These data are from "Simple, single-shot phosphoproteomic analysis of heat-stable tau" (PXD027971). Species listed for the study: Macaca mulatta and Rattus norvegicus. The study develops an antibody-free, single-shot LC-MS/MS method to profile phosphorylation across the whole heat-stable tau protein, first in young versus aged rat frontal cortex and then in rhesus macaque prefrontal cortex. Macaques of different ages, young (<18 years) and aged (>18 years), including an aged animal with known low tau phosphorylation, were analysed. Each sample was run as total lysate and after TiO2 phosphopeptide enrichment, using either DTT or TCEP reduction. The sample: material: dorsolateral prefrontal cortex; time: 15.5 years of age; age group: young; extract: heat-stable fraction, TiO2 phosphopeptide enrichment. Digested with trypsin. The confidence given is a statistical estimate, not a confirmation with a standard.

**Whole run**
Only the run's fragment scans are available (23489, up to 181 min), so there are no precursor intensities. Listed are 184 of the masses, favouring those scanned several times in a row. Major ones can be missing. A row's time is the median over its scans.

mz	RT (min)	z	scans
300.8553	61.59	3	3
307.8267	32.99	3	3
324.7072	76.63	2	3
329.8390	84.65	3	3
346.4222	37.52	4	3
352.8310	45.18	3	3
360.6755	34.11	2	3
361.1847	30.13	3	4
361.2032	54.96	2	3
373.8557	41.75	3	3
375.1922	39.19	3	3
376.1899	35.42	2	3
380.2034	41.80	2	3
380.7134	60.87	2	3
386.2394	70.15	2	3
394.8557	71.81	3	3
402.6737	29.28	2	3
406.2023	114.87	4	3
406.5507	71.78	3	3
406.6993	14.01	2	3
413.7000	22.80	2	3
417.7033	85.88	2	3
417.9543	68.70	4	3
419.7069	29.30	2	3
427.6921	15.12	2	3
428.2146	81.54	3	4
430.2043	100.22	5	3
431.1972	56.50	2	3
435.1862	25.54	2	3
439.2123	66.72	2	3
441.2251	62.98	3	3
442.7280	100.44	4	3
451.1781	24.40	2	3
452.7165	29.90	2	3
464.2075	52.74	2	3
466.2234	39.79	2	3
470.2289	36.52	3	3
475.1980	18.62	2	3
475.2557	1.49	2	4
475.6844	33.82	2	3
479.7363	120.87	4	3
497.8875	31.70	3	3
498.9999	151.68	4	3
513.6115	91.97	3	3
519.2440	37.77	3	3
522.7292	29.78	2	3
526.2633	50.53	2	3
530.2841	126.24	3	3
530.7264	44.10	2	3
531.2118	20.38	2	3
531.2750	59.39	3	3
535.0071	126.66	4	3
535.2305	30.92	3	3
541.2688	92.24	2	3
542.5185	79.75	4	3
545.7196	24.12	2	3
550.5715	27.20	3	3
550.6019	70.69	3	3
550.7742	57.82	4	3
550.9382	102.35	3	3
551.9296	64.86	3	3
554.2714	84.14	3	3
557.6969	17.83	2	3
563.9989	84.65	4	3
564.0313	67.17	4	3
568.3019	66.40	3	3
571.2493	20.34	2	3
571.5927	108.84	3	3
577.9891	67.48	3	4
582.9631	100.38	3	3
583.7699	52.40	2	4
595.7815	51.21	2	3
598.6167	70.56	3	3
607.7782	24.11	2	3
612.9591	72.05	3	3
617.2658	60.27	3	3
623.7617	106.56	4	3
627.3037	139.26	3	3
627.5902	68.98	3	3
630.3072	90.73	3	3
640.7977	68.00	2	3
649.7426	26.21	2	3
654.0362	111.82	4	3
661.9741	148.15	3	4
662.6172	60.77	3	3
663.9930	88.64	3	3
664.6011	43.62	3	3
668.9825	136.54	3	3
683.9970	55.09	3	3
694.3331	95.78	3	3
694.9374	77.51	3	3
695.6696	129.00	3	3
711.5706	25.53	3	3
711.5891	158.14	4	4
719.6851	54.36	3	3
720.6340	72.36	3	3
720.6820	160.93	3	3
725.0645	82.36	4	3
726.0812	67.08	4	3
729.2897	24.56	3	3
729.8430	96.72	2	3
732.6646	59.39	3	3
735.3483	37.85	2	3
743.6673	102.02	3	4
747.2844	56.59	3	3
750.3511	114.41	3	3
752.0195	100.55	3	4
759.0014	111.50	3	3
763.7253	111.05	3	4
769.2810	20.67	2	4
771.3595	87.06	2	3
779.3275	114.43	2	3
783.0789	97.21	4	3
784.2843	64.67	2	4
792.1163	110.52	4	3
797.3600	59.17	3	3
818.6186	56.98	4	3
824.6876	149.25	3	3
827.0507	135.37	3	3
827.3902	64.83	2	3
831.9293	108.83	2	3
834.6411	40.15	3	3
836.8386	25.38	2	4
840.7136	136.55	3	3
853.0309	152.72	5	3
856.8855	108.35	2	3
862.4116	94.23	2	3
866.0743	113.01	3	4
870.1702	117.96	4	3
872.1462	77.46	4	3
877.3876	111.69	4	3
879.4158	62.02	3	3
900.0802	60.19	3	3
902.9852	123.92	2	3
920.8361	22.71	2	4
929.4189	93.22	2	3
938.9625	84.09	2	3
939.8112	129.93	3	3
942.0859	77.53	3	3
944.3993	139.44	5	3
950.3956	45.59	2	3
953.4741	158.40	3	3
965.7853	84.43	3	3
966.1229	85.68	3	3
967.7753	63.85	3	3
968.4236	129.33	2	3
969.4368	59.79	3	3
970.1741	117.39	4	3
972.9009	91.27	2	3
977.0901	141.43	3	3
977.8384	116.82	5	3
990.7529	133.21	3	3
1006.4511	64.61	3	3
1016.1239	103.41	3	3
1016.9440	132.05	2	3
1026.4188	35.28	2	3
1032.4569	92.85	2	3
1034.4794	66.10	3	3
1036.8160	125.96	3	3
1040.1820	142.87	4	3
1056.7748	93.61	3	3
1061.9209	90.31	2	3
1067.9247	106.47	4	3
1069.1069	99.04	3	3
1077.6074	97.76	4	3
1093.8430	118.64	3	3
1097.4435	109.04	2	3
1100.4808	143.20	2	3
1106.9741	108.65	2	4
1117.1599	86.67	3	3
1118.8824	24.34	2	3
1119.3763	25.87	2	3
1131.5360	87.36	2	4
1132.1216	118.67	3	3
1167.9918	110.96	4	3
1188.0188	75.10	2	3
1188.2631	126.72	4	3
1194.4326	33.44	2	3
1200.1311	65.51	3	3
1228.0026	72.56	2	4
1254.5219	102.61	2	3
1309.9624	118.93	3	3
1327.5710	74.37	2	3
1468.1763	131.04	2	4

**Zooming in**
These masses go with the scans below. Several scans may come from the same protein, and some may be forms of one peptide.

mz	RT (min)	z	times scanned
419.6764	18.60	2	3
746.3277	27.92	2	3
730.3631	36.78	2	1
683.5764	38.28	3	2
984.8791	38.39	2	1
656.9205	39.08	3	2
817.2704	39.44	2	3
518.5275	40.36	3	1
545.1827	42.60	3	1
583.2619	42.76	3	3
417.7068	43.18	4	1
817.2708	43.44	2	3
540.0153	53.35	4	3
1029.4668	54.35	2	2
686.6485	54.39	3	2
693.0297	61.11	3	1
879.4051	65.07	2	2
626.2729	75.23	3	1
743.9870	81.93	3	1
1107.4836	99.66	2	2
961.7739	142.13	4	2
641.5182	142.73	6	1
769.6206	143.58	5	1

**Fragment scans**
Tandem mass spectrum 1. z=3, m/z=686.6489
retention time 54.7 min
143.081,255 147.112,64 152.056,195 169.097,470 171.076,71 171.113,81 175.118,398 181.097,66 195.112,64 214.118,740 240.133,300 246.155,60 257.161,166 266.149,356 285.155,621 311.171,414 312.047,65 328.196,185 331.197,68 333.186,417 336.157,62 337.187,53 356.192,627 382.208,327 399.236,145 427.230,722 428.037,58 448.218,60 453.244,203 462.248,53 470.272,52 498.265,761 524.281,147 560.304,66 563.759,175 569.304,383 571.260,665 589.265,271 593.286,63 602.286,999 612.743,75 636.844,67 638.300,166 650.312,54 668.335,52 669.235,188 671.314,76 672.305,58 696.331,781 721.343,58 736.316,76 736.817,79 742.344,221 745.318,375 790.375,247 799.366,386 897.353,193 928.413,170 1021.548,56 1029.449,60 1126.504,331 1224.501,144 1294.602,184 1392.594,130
Fragment matches:
143.081 → b2
169.097 → internal-AP
175.118 → y1
195.112 → internal-PP
214.118 → b3
240.133 → internal-AAP
246.155 → y2
257.161 → a4
266.149 → internal-APP
285.155 → b4
311.171 → internal-AAAP
328.196 → a5
333.186 → y3
336.157 → y7-H3PO4²⁺
337.187 → internal-AAPP
356.192 → b5
399.236 → a6
427.230 → b6
448.218 → y4
470.272 → a7
498.265 → b7
563.759 → y12-H3PO4²⁺
569.304 → b8
602.286 → y6
612.743 → y12²⁺
671.314 → y7-H3PO4
696.331 → y15-H3PO4²⁺
736.316 → y15-H2O²⁺
736.817 → y15-NH3²⁺
742.344 → y8-H3PO4
745.318 → y15²⁺
799.366 → y9-H3PO4
897.353 → y9
928.413 → y10-H3PO4
1029.449 → y11-H3PO4
1126.504 → y12-H3PO4
1224.501 → y12
1294.602 → y14-H3PO4
1392.594 → y14
Call: AAAAAAAAPPAPTEGAS[Phospho]PGDSAR (0.99)

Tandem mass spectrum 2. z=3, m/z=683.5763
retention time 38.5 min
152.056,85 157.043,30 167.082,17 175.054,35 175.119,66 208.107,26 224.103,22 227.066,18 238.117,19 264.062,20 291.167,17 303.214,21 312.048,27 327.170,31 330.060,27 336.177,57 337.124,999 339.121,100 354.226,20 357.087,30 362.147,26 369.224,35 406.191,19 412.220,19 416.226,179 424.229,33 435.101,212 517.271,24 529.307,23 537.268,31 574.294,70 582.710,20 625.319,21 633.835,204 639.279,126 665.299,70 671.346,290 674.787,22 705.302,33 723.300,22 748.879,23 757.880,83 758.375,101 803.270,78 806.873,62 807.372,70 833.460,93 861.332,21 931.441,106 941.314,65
Fragment matches:
175.119 → y1
327.170 → y7-H2O²⁺
336.177 → y7²⁺
416.226 → y4
517.271 → y5
574.294 → y6
671.346 → y7
705.302 → b7-H3PO4
758.375 → y8
803.270 → b7
Call: SGDRS[Phospho]GYS[Phospho]S[Phospho]PGSPGTPGSR (0.30); S[Phospho]GDRSGYS[Phospho]S[Phospho]PGSPGTPGSR (0.25); SGDRS[Phospho]GYSS[Phospho]PGS[Phospho]PGTPGSR (0.05); S[Phospho]GDRSGYSS[Phospho]PGS[Phospho]PGTPGSR (0.05)
Same sequence; the site is what is uncertain.

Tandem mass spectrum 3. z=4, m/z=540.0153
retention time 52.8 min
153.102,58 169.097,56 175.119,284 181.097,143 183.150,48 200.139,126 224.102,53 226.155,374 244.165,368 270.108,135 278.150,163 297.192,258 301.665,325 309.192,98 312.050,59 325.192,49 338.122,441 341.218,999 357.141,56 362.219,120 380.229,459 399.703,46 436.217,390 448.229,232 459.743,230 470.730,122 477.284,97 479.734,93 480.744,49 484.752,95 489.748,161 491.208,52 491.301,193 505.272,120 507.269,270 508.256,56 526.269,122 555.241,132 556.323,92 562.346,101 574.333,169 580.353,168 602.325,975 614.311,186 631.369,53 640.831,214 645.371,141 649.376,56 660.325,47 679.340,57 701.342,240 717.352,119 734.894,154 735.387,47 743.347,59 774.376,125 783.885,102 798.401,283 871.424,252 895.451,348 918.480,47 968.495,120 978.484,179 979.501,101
Fragment matches:
183.150 → a2
226.155 → y2-H2O
244.165 → y2
297.192 → internal-PAK
341.218 → y3
399.703 → y8²⁺
448.229 → y9²⁺
489.748 → y10-H3PO4²⁺
555.241 → internal-PPSSGE
602.325 → y12-H3PO4²⁺
614.311 → y6
701.342 → y7
734.894 → y15-H3PO4²⁺
783.885 → y15²⁺
798.401 → y8
895.451 → y9
978.484 → y10-H3PO4
Call: IPAKT[Phospho]PPAPKT[Phospho]PPSSGEPPK (0.90)

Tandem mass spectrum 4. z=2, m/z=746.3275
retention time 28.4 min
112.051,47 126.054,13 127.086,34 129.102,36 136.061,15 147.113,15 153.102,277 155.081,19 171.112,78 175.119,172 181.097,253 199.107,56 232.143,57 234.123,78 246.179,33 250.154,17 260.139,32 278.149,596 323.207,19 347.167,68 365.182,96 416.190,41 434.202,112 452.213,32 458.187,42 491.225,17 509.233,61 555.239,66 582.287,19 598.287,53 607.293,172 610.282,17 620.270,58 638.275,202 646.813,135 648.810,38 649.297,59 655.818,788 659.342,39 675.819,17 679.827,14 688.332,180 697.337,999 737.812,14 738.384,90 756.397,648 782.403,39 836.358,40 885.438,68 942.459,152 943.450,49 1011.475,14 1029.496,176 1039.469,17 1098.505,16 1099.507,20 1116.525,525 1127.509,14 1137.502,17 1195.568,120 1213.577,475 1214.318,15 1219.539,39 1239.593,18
Fragment matches:
175.119 → y1
181.097 → b2-H3PO4
278.149 → b3-H3PO4
323.207 → internal-PPK
347.167 → y3
365.182 → b4-H3PO4
416.190 → y4-H2O
434.202 → y4
452.213 → b5-H3PO4
458.187 → internal-PSSGE
509.233 → b6-H3PO4
555.239 → internal-PPSSGE
582.287 → internal-PPKSGD
598.287 → y12-H2O²⁺
607.293 → y12²⁺
610.282 → b13-H3PO4²⁺
638.275 → b7-H3PO4
646.813 → y13-H2O²⁺
655.818 → y13²⁺
659.342 → y6
697.337 → precursor-H3PO4²⁺
737.812 → precursor-NH3²⁺
738.384 → y7-H2O
756.397 → y7
885.438 → y8
942.459 → y9
1011.475 → y10-H2O
1029.496 → y10
1098.505 → y11-H2O
1099.507 → y11-NH3
1116.525 → y11
1195.568 → y12-H2O
1213.577 → y12
Call: T[Phospho]PPSSGEPPKSGDR (0.99)

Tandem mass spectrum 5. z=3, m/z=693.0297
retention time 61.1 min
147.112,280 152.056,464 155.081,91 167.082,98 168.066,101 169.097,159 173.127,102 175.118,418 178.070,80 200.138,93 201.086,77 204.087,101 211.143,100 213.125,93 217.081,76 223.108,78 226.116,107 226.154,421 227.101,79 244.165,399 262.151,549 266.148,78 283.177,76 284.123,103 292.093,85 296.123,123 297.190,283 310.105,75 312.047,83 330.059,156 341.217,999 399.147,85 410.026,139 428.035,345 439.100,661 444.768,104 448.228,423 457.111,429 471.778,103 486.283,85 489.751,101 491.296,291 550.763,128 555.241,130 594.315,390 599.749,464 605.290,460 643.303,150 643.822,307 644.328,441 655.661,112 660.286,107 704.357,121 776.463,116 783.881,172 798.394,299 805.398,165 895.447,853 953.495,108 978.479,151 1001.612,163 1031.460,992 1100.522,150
Against scan 3, the neutral mass is about 79.96 Da lighter. Recurring here: scan 3's y2, y3, y8, y9, y9²⁺ and y15²⁺.
Fragment matches:
147.112 → y1
211.143 → b2
226.154 → y2-H2O
244.165 → y2
266.148 → internal-PPA
284.123 → internal-GEP
297.190 → internal-PAK
341.217 → y3
448.228 → y9²⁺
489.751 → y10-H3PO4²⁺
491.296 → internal-PPAPK
555.241 → internal-PPSSGE
776.463 → b8
783.881 → y15²⁺
798.394 → y8
895.447 → y9
978.479 → y10-H3PO4
1001.612 → b10
Call: IPAKTPPAPKT[Phospho]PPSSGEPPK (0.90)

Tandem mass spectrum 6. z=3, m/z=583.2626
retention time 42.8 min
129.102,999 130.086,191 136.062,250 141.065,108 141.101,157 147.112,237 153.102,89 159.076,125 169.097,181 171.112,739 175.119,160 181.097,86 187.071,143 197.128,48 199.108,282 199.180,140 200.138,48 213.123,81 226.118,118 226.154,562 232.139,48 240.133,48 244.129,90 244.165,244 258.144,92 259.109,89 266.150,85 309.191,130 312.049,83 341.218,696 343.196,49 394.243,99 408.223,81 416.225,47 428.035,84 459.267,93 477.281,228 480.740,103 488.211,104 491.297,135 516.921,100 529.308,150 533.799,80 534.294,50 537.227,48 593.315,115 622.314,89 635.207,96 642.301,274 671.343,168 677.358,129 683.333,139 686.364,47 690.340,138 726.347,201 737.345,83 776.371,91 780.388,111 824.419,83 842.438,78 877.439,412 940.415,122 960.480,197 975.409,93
Against scan 5, the neutral mass is about 329.30 Da lighter. The peaks in common include scan 5's y1, y2 and y3.
Fragment matches:
129.102 → y1-H2O
130.086 → y1-NH3
147.112 → y1
171.112 → y3²⁺
181.097 → b2-H2O
199.108 → b2
226.154 → y2-H2O
244.165 → y2
266.150 → internal-PPA
341.218 → y3
394.243 → internal-PAPK
488.211 → y9²⁺
491.297 → internal-PPAPK
635.207 → internal-PPS[Phospho]SGE
642.301 → y12-H3PO4²⁺
683.333 → y7-H3PO4
726.347 → y14-H3PO4²⁺
780.388 → y8-H3PO4
877.439 → y9-H3PO4
975.409 → y9
Call: TPPAPKT[Phospho]PPS[Phospho]SGEPPK (0.55); TPPAPKT[Phospho]PPSS[Phospho]GEPPK (0.40)
Same sequence; the site is what is uncertain.

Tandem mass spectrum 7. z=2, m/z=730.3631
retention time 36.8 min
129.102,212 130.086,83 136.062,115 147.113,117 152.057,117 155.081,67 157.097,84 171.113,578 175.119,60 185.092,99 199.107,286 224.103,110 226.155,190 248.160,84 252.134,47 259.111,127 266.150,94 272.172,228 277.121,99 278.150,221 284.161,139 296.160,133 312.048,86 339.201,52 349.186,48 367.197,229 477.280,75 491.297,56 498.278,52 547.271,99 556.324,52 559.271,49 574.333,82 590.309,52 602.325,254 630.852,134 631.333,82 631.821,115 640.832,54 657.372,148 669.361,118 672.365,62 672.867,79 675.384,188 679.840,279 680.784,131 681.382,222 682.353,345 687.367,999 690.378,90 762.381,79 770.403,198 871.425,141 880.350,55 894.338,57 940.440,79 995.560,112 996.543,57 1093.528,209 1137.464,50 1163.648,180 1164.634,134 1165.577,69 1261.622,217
Fragment matches:
129.102 → y1-H2O
130.086 → y1-NH3
147.113 → y1
157.097 → internal-PS-CO
171.113 → a2
185.092 → internal-PS
199.107 → b2
226.155 → internal-PK
248.160 → y2
266.150 → internal-PPA
278.150 → b3-H2O
296.160 → b3
339.201 → a4
349.186 → b4-H2O
367.197 → b4
491.297 → internal-PPAPK
498.278 → y10-H3PO4²⁺
547.271 → y10²⁺
574.333 → b6-H2O
590.309 → y6
630.852 → y13-H3PO4²⁺
669.361 → y7-H2O
675.384 → b7-H3PO4
679.840 → y13²⁺
687.367 → y7
770.403 → y8-H3PO4
995.560 → y10-H3PO4
1093.528 → y10
1163.648 → y12-H3PO4
1261.622 → y12
Call: TPPAPKT[Phospho]PPSSATK (0.99)

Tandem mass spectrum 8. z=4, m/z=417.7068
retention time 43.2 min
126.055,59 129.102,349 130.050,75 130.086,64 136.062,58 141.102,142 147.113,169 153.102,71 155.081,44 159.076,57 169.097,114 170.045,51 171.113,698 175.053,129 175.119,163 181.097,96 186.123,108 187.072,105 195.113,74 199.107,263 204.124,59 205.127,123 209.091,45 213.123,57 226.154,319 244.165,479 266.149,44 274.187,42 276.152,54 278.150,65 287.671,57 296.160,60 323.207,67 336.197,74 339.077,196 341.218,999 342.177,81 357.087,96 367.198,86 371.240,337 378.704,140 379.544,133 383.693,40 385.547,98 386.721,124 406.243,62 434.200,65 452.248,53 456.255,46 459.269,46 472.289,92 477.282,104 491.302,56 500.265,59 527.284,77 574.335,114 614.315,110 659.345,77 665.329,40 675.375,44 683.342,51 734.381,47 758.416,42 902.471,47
Relative to scan 5, the neutral mass is about 409.27 Da lighter. The peaks in common include scan 5's y1, y2 and y3. Shifted by that mass: scan 5's b8 to 367.198 (b4 here).
Fragment matches:
129.102 → y1-H2O
130.086 → y1-NH3
141.102 → internal-PA-CO
147.113 → y1
159.076 → internal-GE-CO
169.097 → internal-PA
171.113 → y3²⁺
181.097 → b2-H2O
187.072 → internal-GE
195.113 → internal-PP
199.107 → b2
226.154 → y2-H2O
244.165 → y2
266.149 → internal-PPA
278.150 → b3-H2O
287.671 → b6-H2O²⁺
296.160 → b3
323.207 → y3-H2O
341.218 → y3
367.198 → b4
386.721 → b8-H3PO4²⁺
452.248 → y4-H2O
527.284 → y5
574.335 → b6-H2O
614.315 → y6
675.375 → b7-H3PO4
683.342 → y7-H2O
Call: TPPAPKT[Phospho]PPSSGEPPK (0.80); TPPAPKTPPS[Phospho]SGEPPK (0.15)
Same sequence; the site is what is uncertain.

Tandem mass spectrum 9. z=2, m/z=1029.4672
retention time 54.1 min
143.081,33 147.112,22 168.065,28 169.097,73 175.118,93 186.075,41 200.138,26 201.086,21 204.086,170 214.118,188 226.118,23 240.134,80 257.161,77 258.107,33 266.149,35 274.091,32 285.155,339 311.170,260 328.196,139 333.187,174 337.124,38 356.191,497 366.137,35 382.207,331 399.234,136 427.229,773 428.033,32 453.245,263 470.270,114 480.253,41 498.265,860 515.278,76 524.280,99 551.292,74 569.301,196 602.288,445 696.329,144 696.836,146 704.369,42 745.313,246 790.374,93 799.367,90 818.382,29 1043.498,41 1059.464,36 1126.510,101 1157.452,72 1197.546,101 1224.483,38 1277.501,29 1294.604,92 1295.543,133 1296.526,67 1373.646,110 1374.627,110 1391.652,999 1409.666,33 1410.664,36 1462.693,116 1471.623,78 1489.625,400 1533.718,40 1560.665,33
Same neutral mass as scan 1, at another charge. The peaks in common include scan 1's b6, b7, b8, y1, y3, y6, y12 and y15²⁺.
Fragment matches:
143.081 → b2
169.097 → internal-AP
175.118 → y1
214.118 → b3
240.134 → internal-AAP
257.161 → a4
258.107 → internal-EGA
266.149 → internal-APP
285.155 → b4
311.170 → internal-AAAP
328.196 → a5
333.187 → y3
356.191 → b5
399.234 → a6
427.229 → b6
470.270 → a7
480.253 → b7-H2O
498.265 → b7
551.292 → b8-H2O
569.301 → b8
602.288 → y6
696.329 → y15-H3PO4²⁺
696.836 → y15-H3PO4²⁺+i
745.313 → y15²⁺
799.367 → y9-H3PO4
1126.510 → y12-H3PO4
1197.546 → y13-H3PO4
1224.483 → y12
1277.501 → y13-H2O
1294.604 → y14-H3PO4
1391.652 → y15-H3PO4
1462.693 → y16-H3PO4
1471.623 → y15-H2O
1489.625 → y15
1533.718 → y17-H3PO4
1560.665 → y16
Call: AAAAAAAAPPAPTEGAS[Phospho]PGDSAR (0.99)

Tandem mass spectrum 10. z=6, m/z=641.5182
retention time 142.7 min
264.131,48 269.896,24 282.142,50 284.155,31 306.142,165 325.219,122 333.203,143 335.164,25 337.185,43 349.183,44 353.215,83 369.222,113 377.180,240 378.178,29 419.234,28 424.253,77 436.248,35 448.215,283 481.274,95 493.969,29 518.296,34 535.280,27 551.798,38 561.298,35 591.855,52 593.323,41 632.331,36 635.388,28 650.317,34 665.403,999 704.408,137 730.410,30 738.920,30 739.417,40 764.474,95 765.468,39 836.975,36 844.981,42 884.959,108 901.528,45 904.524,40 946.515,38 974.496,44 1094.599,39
Fragment matches:
264.131 → internal-PPS-H2O
282.142 → internal-PPS
306.142 → b3
325.219 → internal-PVK
333.203 → y6²⁺
337.185 → internal-PPAA
349.183 → a4
353.215 → internal-PAAL
369.222 → y3
377.180 → b4
419.234 → internal-PALH
424.253 → internal-PAALA
448.215 → b5
561.298 → b6
591.855 → y11²⁺
632.331 → b7
665.403 → y6
704.408 → y14²⁺
738.920 → y15-H3PO4²⁺
739.417 → y15-H3PO4²⁺+i
764.474 → y7
884.959 → y17²⁺
901.528 → y8
1094.599 → b12-H2O
Call: [Gln->pyro-Glu]-QPPAALAKPPGTPPSLGTSPVKPPS[Phospho]PGAPALHVPAKPPR (0.75); [Gln->pyro-Glu]-QPPAALAKPPGTPPSLGTS[Phospho]PVKPPSPGAPALHVPAKPPR (0.05); [Gln->pyro-Glu]-QPPAALAKPPGT[Phospho]PPSLGTSPVKPPSPGAPALHVPAKPPR (0.05)
Same sequence; the site is what is uncertain.

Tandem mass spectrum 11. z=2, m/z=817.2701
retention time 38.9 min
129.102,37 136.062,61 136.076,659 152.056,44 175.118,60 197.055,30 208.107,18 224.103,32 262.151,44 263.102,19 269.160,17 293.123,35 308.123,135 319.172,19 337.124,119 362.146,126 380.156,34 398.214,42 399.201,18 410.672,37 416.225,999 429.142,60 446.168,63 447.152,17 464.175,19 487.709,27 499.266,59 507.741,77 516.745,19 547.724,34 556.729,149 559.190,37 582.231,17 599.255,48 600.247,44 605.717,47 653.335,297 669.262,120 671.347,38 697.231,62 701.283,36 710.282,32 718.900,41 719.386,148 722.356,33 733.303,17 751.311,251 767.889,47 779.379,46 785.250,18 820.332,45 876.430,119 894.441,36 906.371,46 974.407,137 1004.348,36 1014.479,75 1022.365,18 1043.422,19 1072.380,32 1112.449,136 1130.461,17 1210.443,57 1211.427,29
Fragment matches:
136.076 → immonium Y
175.118 → y1
262.151 → y2
308.123 → b3
319.172 → y3
398.214 → y4-H2O
399.201 → y4-NH3
410.672 → y8-H3PO4²⁺
416.225 → y4
464.175 → b5-H3PO4
487.709 → y10-H3PO4²⁺
499.266 → y5-H3PO4
653.335 → y7-H3PO4
733.303 → y7-H2O
751.311 → y7
785.250 → b8-H3PO4
820.332 → y8-H3PO4
974.407 → y10-H3PO4
1072.380 → y10
Call: SGYSS[Phospho]PGS[Phospho]PGT[Phospho]PGSR (0.55); SGYS[Phospho]SPGS[Phospho]PGT[Phospho]PGSR (0.45)
Same sequence; the site is what is uncertain.

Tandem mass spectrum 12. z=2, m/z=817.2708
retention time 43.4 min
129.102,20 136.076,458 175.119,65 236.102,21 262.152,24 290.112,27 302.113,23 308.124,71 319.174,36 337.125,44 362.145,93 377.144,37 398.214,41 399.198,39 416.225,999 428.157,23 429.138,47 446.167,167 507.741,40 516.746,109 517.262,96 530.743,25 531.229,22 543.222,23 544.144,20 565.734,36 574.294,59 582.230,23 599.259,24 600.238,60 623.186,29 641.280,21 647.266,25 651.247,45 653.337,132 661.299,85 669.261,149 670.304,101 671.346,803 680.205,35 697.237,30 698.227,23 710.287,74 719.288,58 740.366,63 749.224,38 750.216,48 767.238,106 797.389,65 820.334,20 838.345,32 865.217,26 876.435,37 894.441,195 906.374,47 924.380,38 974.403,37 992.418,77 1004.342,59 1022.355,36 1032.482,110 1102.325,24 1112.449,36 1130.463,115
Fragment matches:
136.076 → immonium Y
175.119 → y1
262.152 → y2
290.112 → b3-H2O
308.124 → b3
319.174 → y3
377.144 → b4-H3PO4
398.214 → y4-H2O
399.198 → y4-NH3
416.225 → y4
531.229 → y11-H3PO4²⁺
544.144 → b5-H3PO4
574.294 → y6
653.337 → y7-H2O
671.346 → y7
740.366 → y8-H3PO4
797.389 → y9-H3PO4
820.334 → y8-H2O
838.345 → y8
865.217 → b8-H3PO4
894.441 → y10-H3PO4
974.403 → y10-H2O
992.418 → y10
Call: SGYS[Phospho]S[Phospho]PGS[Phospho]PGTPGSR (0.95)

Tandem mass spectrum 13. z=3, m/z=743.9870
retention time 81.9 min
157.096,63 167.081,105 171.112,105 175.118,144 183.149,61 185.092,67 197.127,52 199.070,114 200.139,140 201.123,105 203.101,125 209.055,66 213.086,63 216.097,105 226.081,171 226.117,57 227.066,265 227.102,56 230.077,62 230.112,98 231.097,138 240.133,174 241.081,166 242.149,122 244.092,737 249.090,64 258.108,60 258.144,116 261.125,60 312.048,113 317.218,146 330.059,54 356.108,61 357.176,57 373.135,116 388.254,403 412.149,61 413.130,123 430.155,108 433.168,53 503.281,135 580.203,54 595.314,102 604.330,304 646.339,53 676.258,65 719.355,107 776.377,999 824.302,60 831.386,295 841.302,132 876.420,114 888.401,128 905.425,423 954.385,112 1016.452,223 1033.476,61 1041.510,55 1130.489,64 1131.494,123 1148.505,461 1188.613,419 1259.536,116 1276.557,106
Fragment matches:
171.112 → internal-GL
216.097 → a2
226.081 → b2-H2O
227.066 → b2-NH3
230.112 → internal-QE-CO
242.149 → internal-LQ
244.092 → b2
249.090 → internal-TM[Oxidation]
258.108 → internal-QE
261.125 → internal-M[Oxidation]L
317.218 → y3
356.108 → b3-NH3
357.176 → internal-LQD
373.135 → b3
388.254 → y4
412.149 → b4-H2O
413.130 → b4-NH3
430.155 → b4
503.281 → y5
604.330 → y6
676.258 → b6-H2O
719.355 → y7
776.377 → y8
841.302 → b7
905.425 → y9
954.385 → b8
1016.452 → y10-NH3
1033.476 → y10
1130.489 → y11-H2O
1148.505 → y11
1259.536 → y12-NH3
1276.557 → y12
Call: DQEGYTM[Oxidation]LQDQEGDTDAGLK (0.99)

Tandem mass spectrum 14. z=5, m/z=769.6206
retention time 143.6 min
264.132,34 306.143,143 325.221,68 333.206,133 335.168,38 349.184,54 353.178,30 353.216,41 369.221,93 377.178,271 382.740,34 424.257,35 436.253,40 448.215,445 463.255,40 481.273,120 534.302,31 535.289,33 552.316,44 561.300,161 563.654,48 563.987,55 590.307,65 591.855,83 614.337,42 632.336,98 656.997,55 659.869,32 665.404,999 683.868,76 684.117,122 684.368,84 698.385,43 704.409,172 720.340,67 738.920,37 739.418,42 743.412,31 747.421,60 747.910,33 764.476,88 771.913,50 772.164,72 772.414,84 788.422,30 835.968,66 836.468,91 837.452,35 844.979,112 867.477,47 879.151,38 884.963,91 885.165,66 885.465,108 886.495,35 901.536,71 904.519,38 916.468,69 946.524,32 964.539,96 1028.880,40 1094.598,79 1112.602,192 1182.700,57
Fragment matches:
306.143 → b3
325.221 → internal-PVK
333.206 → y6²⁺
349.184 → a4
353.178 → internal-PPGT
353.216 → internal-PAAL
369.221 → y3
377.178 → b4
382.740 → y7²⁺
448.215 → b5
561.300 → b6
590.307 → y17³⁺
591.855 → y11²⁺
632.336 → b7
665.404 → y6
698.385 → y20³⁺
704.409 → y14²⁺
738.920 → y15-H3PO4²⁺
739.418 → y15-H3PO4²⁺+i
764.476 → y7
835.968 → y17-H3PO4²⁺
836.468 → y17-H3PO4²⁺+i
884.963 → y17²⁺
885.465 → y17²⁺+i
901.536 → y8
916.468 → b20-NH3²⁺
1028.880 → y31³⁺
1094.598 → b12-H2O
1112.602 → b12
1182.700 → y11
Call: [Gln->pyro-Glu]-QPPAALAKPPGTPPSLGTSPVKPPS[Phospho]PGAPALHVPAKPPR (0.85)

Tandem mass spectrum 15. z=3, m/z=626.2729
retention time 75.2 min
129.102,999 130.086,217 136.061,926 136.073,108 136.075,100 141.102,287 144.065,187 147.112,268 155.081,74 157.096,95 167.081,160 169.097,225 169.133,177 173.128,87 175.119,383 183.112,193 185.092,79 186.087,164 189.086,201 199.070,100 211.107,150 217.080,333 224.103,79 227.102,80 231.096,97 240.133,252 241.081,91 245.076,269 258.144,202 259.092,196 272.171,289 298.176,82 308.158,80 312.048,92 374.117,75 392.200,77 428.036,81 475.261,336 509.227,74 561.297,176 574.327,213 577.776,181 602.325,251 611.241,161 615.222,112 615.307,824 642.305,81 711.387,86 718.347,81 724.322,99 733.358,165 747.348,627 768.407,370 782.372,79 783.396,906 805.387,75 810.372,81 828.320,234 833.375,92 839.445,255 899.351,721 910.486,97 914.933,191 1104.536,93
Fragment matches:
175.119 → y1
189.086 → a2
199.070 → b2-H2O
217.080 → b2
475.261 → y4
574.327 → y5
577.776 → y11²⁺
642.305 → y12²⁺
711.387 → y6
733.358 → y14-H3PO4²⁺
768.407 → y7
839.445 → y8
910.486 → y9
Call: DTPS[Phospho]LEDEAAGHVTQAR (0.95)

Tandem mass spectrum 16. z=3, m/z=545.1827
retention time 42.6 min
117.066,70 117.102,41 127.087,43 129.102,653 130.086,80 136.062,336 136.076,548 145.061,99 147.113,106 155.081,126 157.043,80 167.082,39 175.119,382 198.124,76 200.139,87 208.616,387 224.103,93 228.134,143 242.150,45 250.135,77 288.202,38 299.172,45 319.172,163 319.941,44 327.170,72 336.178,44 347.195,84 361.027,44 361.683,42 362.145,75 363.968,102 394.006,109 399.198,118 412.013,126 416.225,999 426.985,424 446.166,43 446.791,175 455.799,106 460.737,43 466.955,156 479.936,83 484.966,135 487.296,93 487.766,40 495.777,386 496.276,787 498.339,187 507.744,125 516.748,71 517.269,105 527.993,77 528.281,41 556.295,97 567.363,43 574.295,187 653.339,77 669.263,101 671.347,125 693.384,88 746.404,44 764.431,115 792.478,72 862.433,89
The same neutral mass as scan 12, in a different charge state. Recurring here: that scan's y1, y3, y4, y6 and y7.
Fragment matches:
117.066 → a2
136.076 → immonium Y
145.061 → b2
175.119 → y1
208.616 → y4²⁺
250.135 → y5-H2O²⁺
319.172 → y3
327.170 → y7-H2O²⁺
336.178 → y7²⁺
399.198 → y4-NH3
416.225 → y4
517.269 → y5
574.295 → y6
653.339 → y7-H2O
671.347 → y7
Call: SGYS[Phospho]S[Phospho]PGS[Phospho]PGTPGSR (0.65); S[Phospho]GYSS[Phospho]PGS[Phospho]PGTPGSR (0.05); SGY[Phospho]S[Phospho]S[Phospho]PGSPGTPGSR (0.05); S[Phospho]GYS[Phospho]S[Phospho]PGSPGTPGSR (0.05)
Same sequence; the site is what is uncertain.

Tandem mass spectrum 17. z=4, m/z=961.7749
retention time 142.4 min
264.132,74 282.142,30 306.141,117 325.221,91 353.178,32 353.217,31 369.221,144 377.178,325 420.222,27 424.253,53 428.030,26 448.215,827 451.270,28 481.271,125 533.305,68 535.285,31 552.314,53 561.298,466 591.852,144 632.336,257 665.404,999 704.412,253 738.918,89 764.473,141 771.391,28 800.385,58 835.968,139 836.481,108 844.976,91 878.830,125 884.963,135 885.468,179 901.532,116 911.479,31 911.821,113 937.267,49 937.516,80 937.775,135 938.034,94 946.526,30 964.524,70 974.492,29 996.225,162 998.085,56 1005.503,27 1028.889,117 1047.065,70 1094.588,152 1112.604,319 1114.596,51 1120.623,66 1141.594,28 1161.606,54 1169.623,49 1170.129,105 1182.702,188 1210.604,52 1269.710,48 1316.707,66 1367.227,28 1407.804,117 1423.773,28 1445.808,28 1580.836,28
The same neutral mass as scan 14, at another charge. The peaks in common include that scan's y6, y7, y8, y11, y11²⁺, y14²⁺, y17²⁺ and y31³⁺.
Fragment matches:
264.132 → internal-PPS-H2O
282.142 → internal-PPS
306.141 → b3
325.221 → internal-PVK
353.178 → internal-PPGT
353.217 → internal-PAAL
369.221 → y3
377.178 → b4
420.222 → a5
424.253 → internal-PAALA
448.215 → b5
451.270 → y8²⁺
533.305 → a6
561.298 → b6
591.852 → y11²⁺
632.336 → b7
665.404 → y6
704.412 → y14²⁺
738.918 → y15-H3PO4²⁺
764.473 → y7
835.968 → y17-H3PO4²⁺
884.963 → y17²⁺
885.468 → y17²⁺+i
901.532 → y8
911.479 → y27³⁺
937.267 → precursor-H3PO4⁴⁺
937.516 → b10-NH3
998.085 → y20-H3PO4²⁺
1028.889 → y31³⁺
1047.065 → y20²⁺
1094.588 → b12-H2O
1112.604 → b12
1120.623 → y23-H3PO4²⁺
1169.623 → y23²⁺
1170.129 → b25-H3PO4²⁺
1182.702 → y11
1210.604 → b25-NH3²⁺
1407.804 → y14
Call: [Gln->pyro-Glu]-QPPAALAKPPGTPPSLGTSPVKPPS[Phospho]PGAPALHVPAKPPR (0.90)

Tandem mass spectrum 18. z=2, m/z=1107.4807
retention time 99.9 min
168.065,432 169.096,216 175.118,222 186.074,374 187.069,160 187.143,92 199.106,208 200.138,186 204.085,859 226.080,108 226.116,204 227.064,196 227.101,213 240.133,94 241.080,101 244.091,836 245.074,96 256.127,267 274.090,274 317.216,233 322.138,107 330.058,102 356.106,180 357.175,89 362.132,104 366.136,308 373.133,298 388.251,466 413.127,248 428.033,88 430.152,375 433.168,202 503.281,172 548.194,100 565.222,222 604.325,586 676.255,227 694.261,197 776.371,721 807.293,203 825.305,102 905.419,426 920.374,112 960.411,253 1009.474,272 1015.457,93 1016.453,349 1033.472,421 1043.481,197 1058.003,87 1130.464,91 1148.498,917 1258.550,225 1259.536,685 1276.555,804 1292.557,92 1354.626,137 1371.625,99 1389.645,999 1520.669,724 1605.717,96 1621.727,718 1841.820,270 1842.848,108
Compared with scan 13, this peptide measures about 15.99 Da lighter. The peaks in common include that scan's y4, y5, y6, y8, y9, y10, y11 and y12. Shifted by that mass: that scan's b7 to 825.305.
Fragment matches:
187.069 → internal-EG
226.080 → b2-H2O
227.064 → b2-NH3
244.091 → b2
317.216 → y3
322.138 → internal-GYT
356.106 → b3-NH3
357.175 → internal-LQD
373.133 → b3
388.251 → y4
413.127 → b4-NH3
430.152 → b4
503.281 → y5
604.325 → y6
676.255 → b6-H2O
694.261 → b6
776.371 → y8
807.293 → b7-H2O
825.305 → b7
905.419 → y9
920.374 → b8-H2O
1015.457 → y10-H2O
1016.453 → y10-NH3
1033.472 → y10
1148.498 → y11
1258.550 → y12-H2O
1259.536 → y12-NH3
1276.555 → y12
1371.625 → y13-H2O
1389.645 → y13
1520.669 → y14
1621.727 → y15
1841.820 → y17
Call: DQEGYTMLQDQEGDTDAGLK (0.99)

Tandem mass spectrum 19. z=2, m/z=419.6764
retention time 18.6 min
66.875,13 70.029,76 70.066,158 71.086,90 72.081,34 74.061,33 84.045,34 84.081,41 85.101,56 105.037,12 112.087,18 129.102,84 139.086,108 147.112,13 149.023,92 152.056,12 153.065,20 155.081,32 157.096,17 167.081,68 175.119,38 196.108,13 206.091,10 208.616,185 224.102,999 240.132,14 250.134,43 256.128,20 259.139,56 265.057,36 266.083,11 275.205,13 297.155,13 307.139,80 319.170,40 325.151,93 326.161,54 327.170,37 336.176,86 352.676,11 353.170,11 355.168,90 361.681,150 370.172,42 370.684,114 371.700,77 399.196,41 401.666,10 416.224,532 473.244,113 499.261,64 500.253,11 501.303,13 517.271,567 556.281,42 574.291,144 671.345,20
Against scan 12, the neutral mass is about 795.19 Da lighter. The peaks in common include scan 12's y1, y3, y4, y6 and y7.
Fragment matches:
70.066 → immonium P
74.061 → immonium T
112.087 → immonium R-NH3
155.081 → internal-PG
167.081 → b2-H3PO4
175.119 → y1
208.616 → y4²⁺
224.102 → b3-H3PO4
250.134 → y5-H2O²⁺
256.128 → internal-PGT
259.139 → y5²⁺
265.057 → b2
319.170 → y3
325.151 → b4-H3PO4
327.170 → y7-H2O²⁺
336.176 → y7²⁺
370.684 → precursor-H3PO4²⁺
399.196 → y4-NH3
416.224 → y4
499.261 → y5-H2O
517.271 → y5
556.281 → y6-H2O
574.291 → y6
671.345 → y7
Call: S[Phospho]PGTPGSR (0.99)

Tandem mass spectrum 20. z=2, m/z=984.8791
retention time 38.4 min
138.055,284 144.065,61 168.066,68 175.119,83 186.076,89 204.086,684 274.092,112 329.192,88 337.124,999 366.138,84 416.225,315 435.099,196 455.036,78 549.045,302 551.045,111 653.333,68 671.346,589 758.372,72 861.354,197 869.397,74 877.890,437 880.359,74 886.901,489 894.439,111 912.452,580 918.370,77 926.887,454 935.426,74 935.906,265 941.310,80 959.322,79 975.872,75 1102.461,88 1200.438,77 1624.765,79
Fragment matches:
175.119 → y1
416.225 → y4
653.333 → y7-H2O
671.346 → y7
758.372 → y8
894.439 → y10-H2O
912.452 → y10
959.322 → b9-H3PO4
975.872 → precursor-H2O²⁺
1200.438 → b12-H3PO4
Call: S[Phospho]GDRSGYSS[Phospho]PGSPGTPGSR (0.25); SGDRSGYS[Phospho]S[Phospho]PGSPGTPGSR (0.25); SGDRS[Phospho]GYSS[Phospho]PGSPGTPGSR (0.20); SGDRSGY[Phospho]SS[Phospho]PGSPGTPGSR (0.10)
Same sequence; the site is what is uncertain.

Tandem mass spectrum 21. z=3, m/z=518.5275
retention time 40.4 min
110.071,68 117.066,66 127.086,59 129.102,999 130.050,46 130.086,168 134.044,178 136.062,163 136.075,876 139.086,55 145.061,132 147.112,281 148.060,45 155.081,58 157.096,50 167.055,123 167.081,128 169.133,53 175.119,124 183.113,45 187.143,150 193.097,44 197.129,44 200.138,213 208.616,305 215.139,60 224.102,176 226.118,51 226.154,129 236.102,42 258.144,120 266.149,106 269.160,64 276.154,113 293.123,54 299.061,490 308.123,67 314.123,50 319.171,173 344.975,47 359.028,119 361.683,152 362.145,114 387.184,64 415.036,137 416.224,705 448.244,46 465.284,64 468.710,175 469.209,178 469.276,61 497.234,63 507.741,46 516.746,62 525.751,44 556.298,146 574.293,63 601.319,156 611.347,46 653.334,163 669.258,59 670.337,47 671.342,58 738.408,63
Against scan 12, this peptide measures about 79.97 Da lighter. Recurring here: that scan's b3, y1, y3, y4, y6 and y7.
Fragment matches:
117.066 → a2
136.075 → immonium Y
145.061 → b2
175.119 → y1
208.616 → y4²⁺
308.123 → b3
319.171 → y3
416.224 → y4
497.234 → internal-PGTPGS
574.293 → y6
653.334 → y7-H2O
671.342 → y7
Call: SGYSS[Phospho]PGS[Phospho]PGTPGSR (0.70); SGYS[Phospho]SPGS[Phospho]PGTPGSR (0.15); SGYS[Phospho]S[Phospho]PGSPGTPGSR (0.10)
Same sequence; the site is what is uncertain.

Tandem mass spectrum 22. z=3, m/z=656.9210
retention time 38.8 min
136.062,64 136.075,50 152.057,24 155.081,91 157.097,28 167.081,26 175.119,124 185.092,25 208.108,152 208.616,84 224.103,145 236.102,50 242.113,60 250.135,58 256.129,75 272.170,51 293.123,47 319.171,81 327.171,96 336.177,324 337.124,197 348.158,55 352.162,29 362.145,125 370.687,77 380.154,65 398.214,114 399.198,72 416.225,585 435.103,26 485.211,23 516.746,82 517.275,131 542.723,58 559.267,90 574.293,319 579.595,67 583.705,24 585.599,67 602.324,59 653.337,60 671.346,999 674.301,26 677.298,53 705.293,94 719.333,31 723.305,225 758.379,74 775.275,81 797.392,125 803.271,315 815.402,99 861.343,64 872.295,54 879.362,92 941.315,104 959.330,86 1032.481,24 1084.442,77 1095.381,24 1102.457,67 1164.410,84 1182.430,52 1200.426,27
Fragment matches:
136.075 → immonium Y
155.081 → internal-PG
157.097 → internal-SP-CO
167.081 → internal-SP-H2O
175.119 → y1
185.092 → internal-SP
208.616 → y4²⁺
224.103 → internal-PGS-H2O
242.113 → internal-PGS
250.135 → y5-H2O²⁺
256.129 → internal-PGT
319.171 → y3
327.171 → y7-H2O²⁺
336.177 → y7²⁺
370.687 → y8-H2O²⁺
398.214 → y4-H2O
399.198 → y4-NH3
416.225 → y4
485.211 → b5-H3PO4
517.275 → y5
574.293 → y6
653.337 → y7-H2O
671.346 → y7
705.293 → b7-H3PO4
758.379 → y8
775.275 → a7
797.392 → y9-H2O
803.271 → b7
815.402 → y9
872.295 → b8-H2O
959.330 → b9-H3PO4
1200.426 → b12-H3PO4
Call: SGDRS[Phospho]GYSS[Phospho]PGSPGTPGSR (0.30); S[Phospho]GDRSGYSS[Phospho]PGSPGTPGSR (0.20); SGDRS[Phospho]GYS[Phospho]SPGSPGTPGSR (0.15); S[Phospho]GDRSGYS[Phospho]SPGSPGTPGSR (0.15)
Same sequence; the site is what is uncertain.

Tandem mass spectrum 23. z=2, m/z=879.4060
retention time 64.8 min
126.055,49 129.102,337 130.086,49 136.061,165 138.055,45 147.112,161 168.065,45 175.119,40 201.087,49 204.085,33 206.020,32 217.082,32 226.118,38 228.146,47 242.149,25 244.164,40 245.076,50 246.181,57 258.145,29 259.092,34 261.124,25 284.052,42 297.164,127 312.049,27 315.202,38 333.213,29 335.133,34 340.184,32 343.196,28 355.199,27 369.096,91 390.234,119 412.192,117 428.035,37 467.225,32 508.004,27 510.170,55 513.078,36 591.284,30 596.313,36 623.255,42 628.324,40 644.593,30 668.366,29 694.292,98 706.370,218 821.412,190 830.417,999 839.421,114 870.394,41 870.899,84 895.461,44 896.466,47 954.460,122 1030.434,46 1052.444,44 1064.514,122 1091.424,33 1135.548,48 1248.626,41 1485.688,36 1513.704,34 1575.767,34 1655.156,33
Fragment matches:
129.102 → y1-H2O
130.086 → y1-NH3
147.112 → y1
217.082 → internal-DT
228.146 → b2
242.149 → internal-LAG
246.181 → y2
297.164 → b3-H3PO4
315.202 → y3-H2O
333.213 → y3
390.234 → y4
412.192 → b4-H3PO4
510.170 → b4
596.313 → b6-H3PO4
623.255 → b5
694.292 → b6
706.370 → y8
830.417 → precursor-H3PO4²⁺
870.394 → precursor-H2O²⁺
870.899 → precursor-NH3²⁺
954.460 → b10-H3PO4
1052.444 → b10
1064.514 → y12
1135.548 → y13
1248.626 → y14
1513.704 → b17-H3PO4
Call: RAS[Phospho]DLAGSVDTGSAGSVK (0.99)

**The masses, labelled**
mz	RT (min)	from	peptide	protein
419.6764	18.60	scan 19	S[Phospho]PGTPGSR	MAPT
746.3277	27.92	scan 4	T[Phospho]PPSSGEPPKSGDR	a variant or close relative of MAPT
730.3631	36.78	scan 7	TPPAPKT[Phospho]PPSSATK	MAPT
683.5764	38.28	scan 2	SGDRS[Phospho]GYS[Phospho]S[Phospho]PGSPGTPGSR (only a guess)	MAPT, if the peptide is right
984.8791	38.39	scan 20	S[Phospho]GDRSGYSS[Phospho]PGSPGTPGSR (only a guess)	MAPT, if the peptide is right
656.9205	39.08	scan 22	SGDRS[Phospho]GYSS[Phospho]PGSPGTPGSR (site uncertain)	MAPT
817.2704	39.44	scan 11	SGYSS[Phospho]PGS[Phospho]PGT[Phospho]PGSR (site uncertain)	MAPT
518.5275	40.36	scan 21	SGYSS[Phospho]PGS[Phospho]PGTPGSR (site uncertain)	MAPT
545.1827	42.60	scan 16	SGYS[Phospho]S[Phospho]PGS[Phospho]PGTPGSR (site uncertain)	MAPT
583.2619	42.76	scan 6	TPPAPKT[Phospho]PPS[Phospho]SGEPPK (site uncertain)	a variant or close relative of MAPT
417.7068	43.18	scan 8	TPPAPKT[Phospho]PPSSGEPPK (site uncertain)	a variant or close relative of MAPT
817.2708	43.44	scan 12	SGYS[Phospho]S[Phospho]PGS[Phospho]PGTPGSR	MAPT
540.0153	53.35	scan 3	IPAKT[Phospho]PPAPKT[Phospho]PPSSGEPPK	a variant or close relative of MAPT
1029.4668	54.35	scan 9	AAAAAAAAPPAPTEGAS[Phospho]PGDSAR	CASKIN1
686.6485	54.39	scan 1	AAAAAAAAPPAPTEGAS[Phospho]PGDSAR	CASKIN1
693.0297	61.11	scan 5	IPAKTPPAPKT[Phospho]PPSSGEPPK	a variant or close relative of MAPT
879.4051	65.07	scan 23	RAS[Phospho]DLAGSVDTGSAGSVK	CASKIN1
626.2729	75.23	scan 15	DTPS[Phospho]LEDEAAGHVTQAR	MAPT
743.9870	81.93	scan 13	DQEGYTM[Oxidation]LQDQEGDTDAGLK	MAPT
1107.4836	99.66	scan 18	DQEGYTMLQDQEGDTDAGLK	MAPT
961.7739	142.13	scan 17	[Gln->pyro-Glu]-QPPAALAKPPGTPPSLGTSPVKPPS[Phospho]PGAPALHVPAKPPR	CASKIN1
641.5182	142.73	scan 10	[Gln->pyro-Glu]-QPPAALAKPPGTPPSLGTSPVKPPS[Phospho]PGAPALHVPAKPPR (site uncertain)	CASKIN1
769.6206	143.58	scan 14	[Gln->pyro-Glu]-QPPAALAKPPGTPPSLGTSPVKPPS[Phospho]PGAPALHVPAKPPR	CASKIN1

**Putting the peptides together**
- Scans 1, 9, 10, 14, 17 and 23: 3 peptides of Caskin-1 (CASKIN1, F6QHA2). These scans cover residues 985-1002 and 1306-1367 of its 1428 residues.
- Scans 3, 4, 5, 6, 7, 8, 11, 12, 13, 15, 16, 18, 19, 21 and 22: 9 peptides of Microtubule-associated protein tau (MAPT, P57786) or of its close relatives. Scans 2 and 20 may belong here too.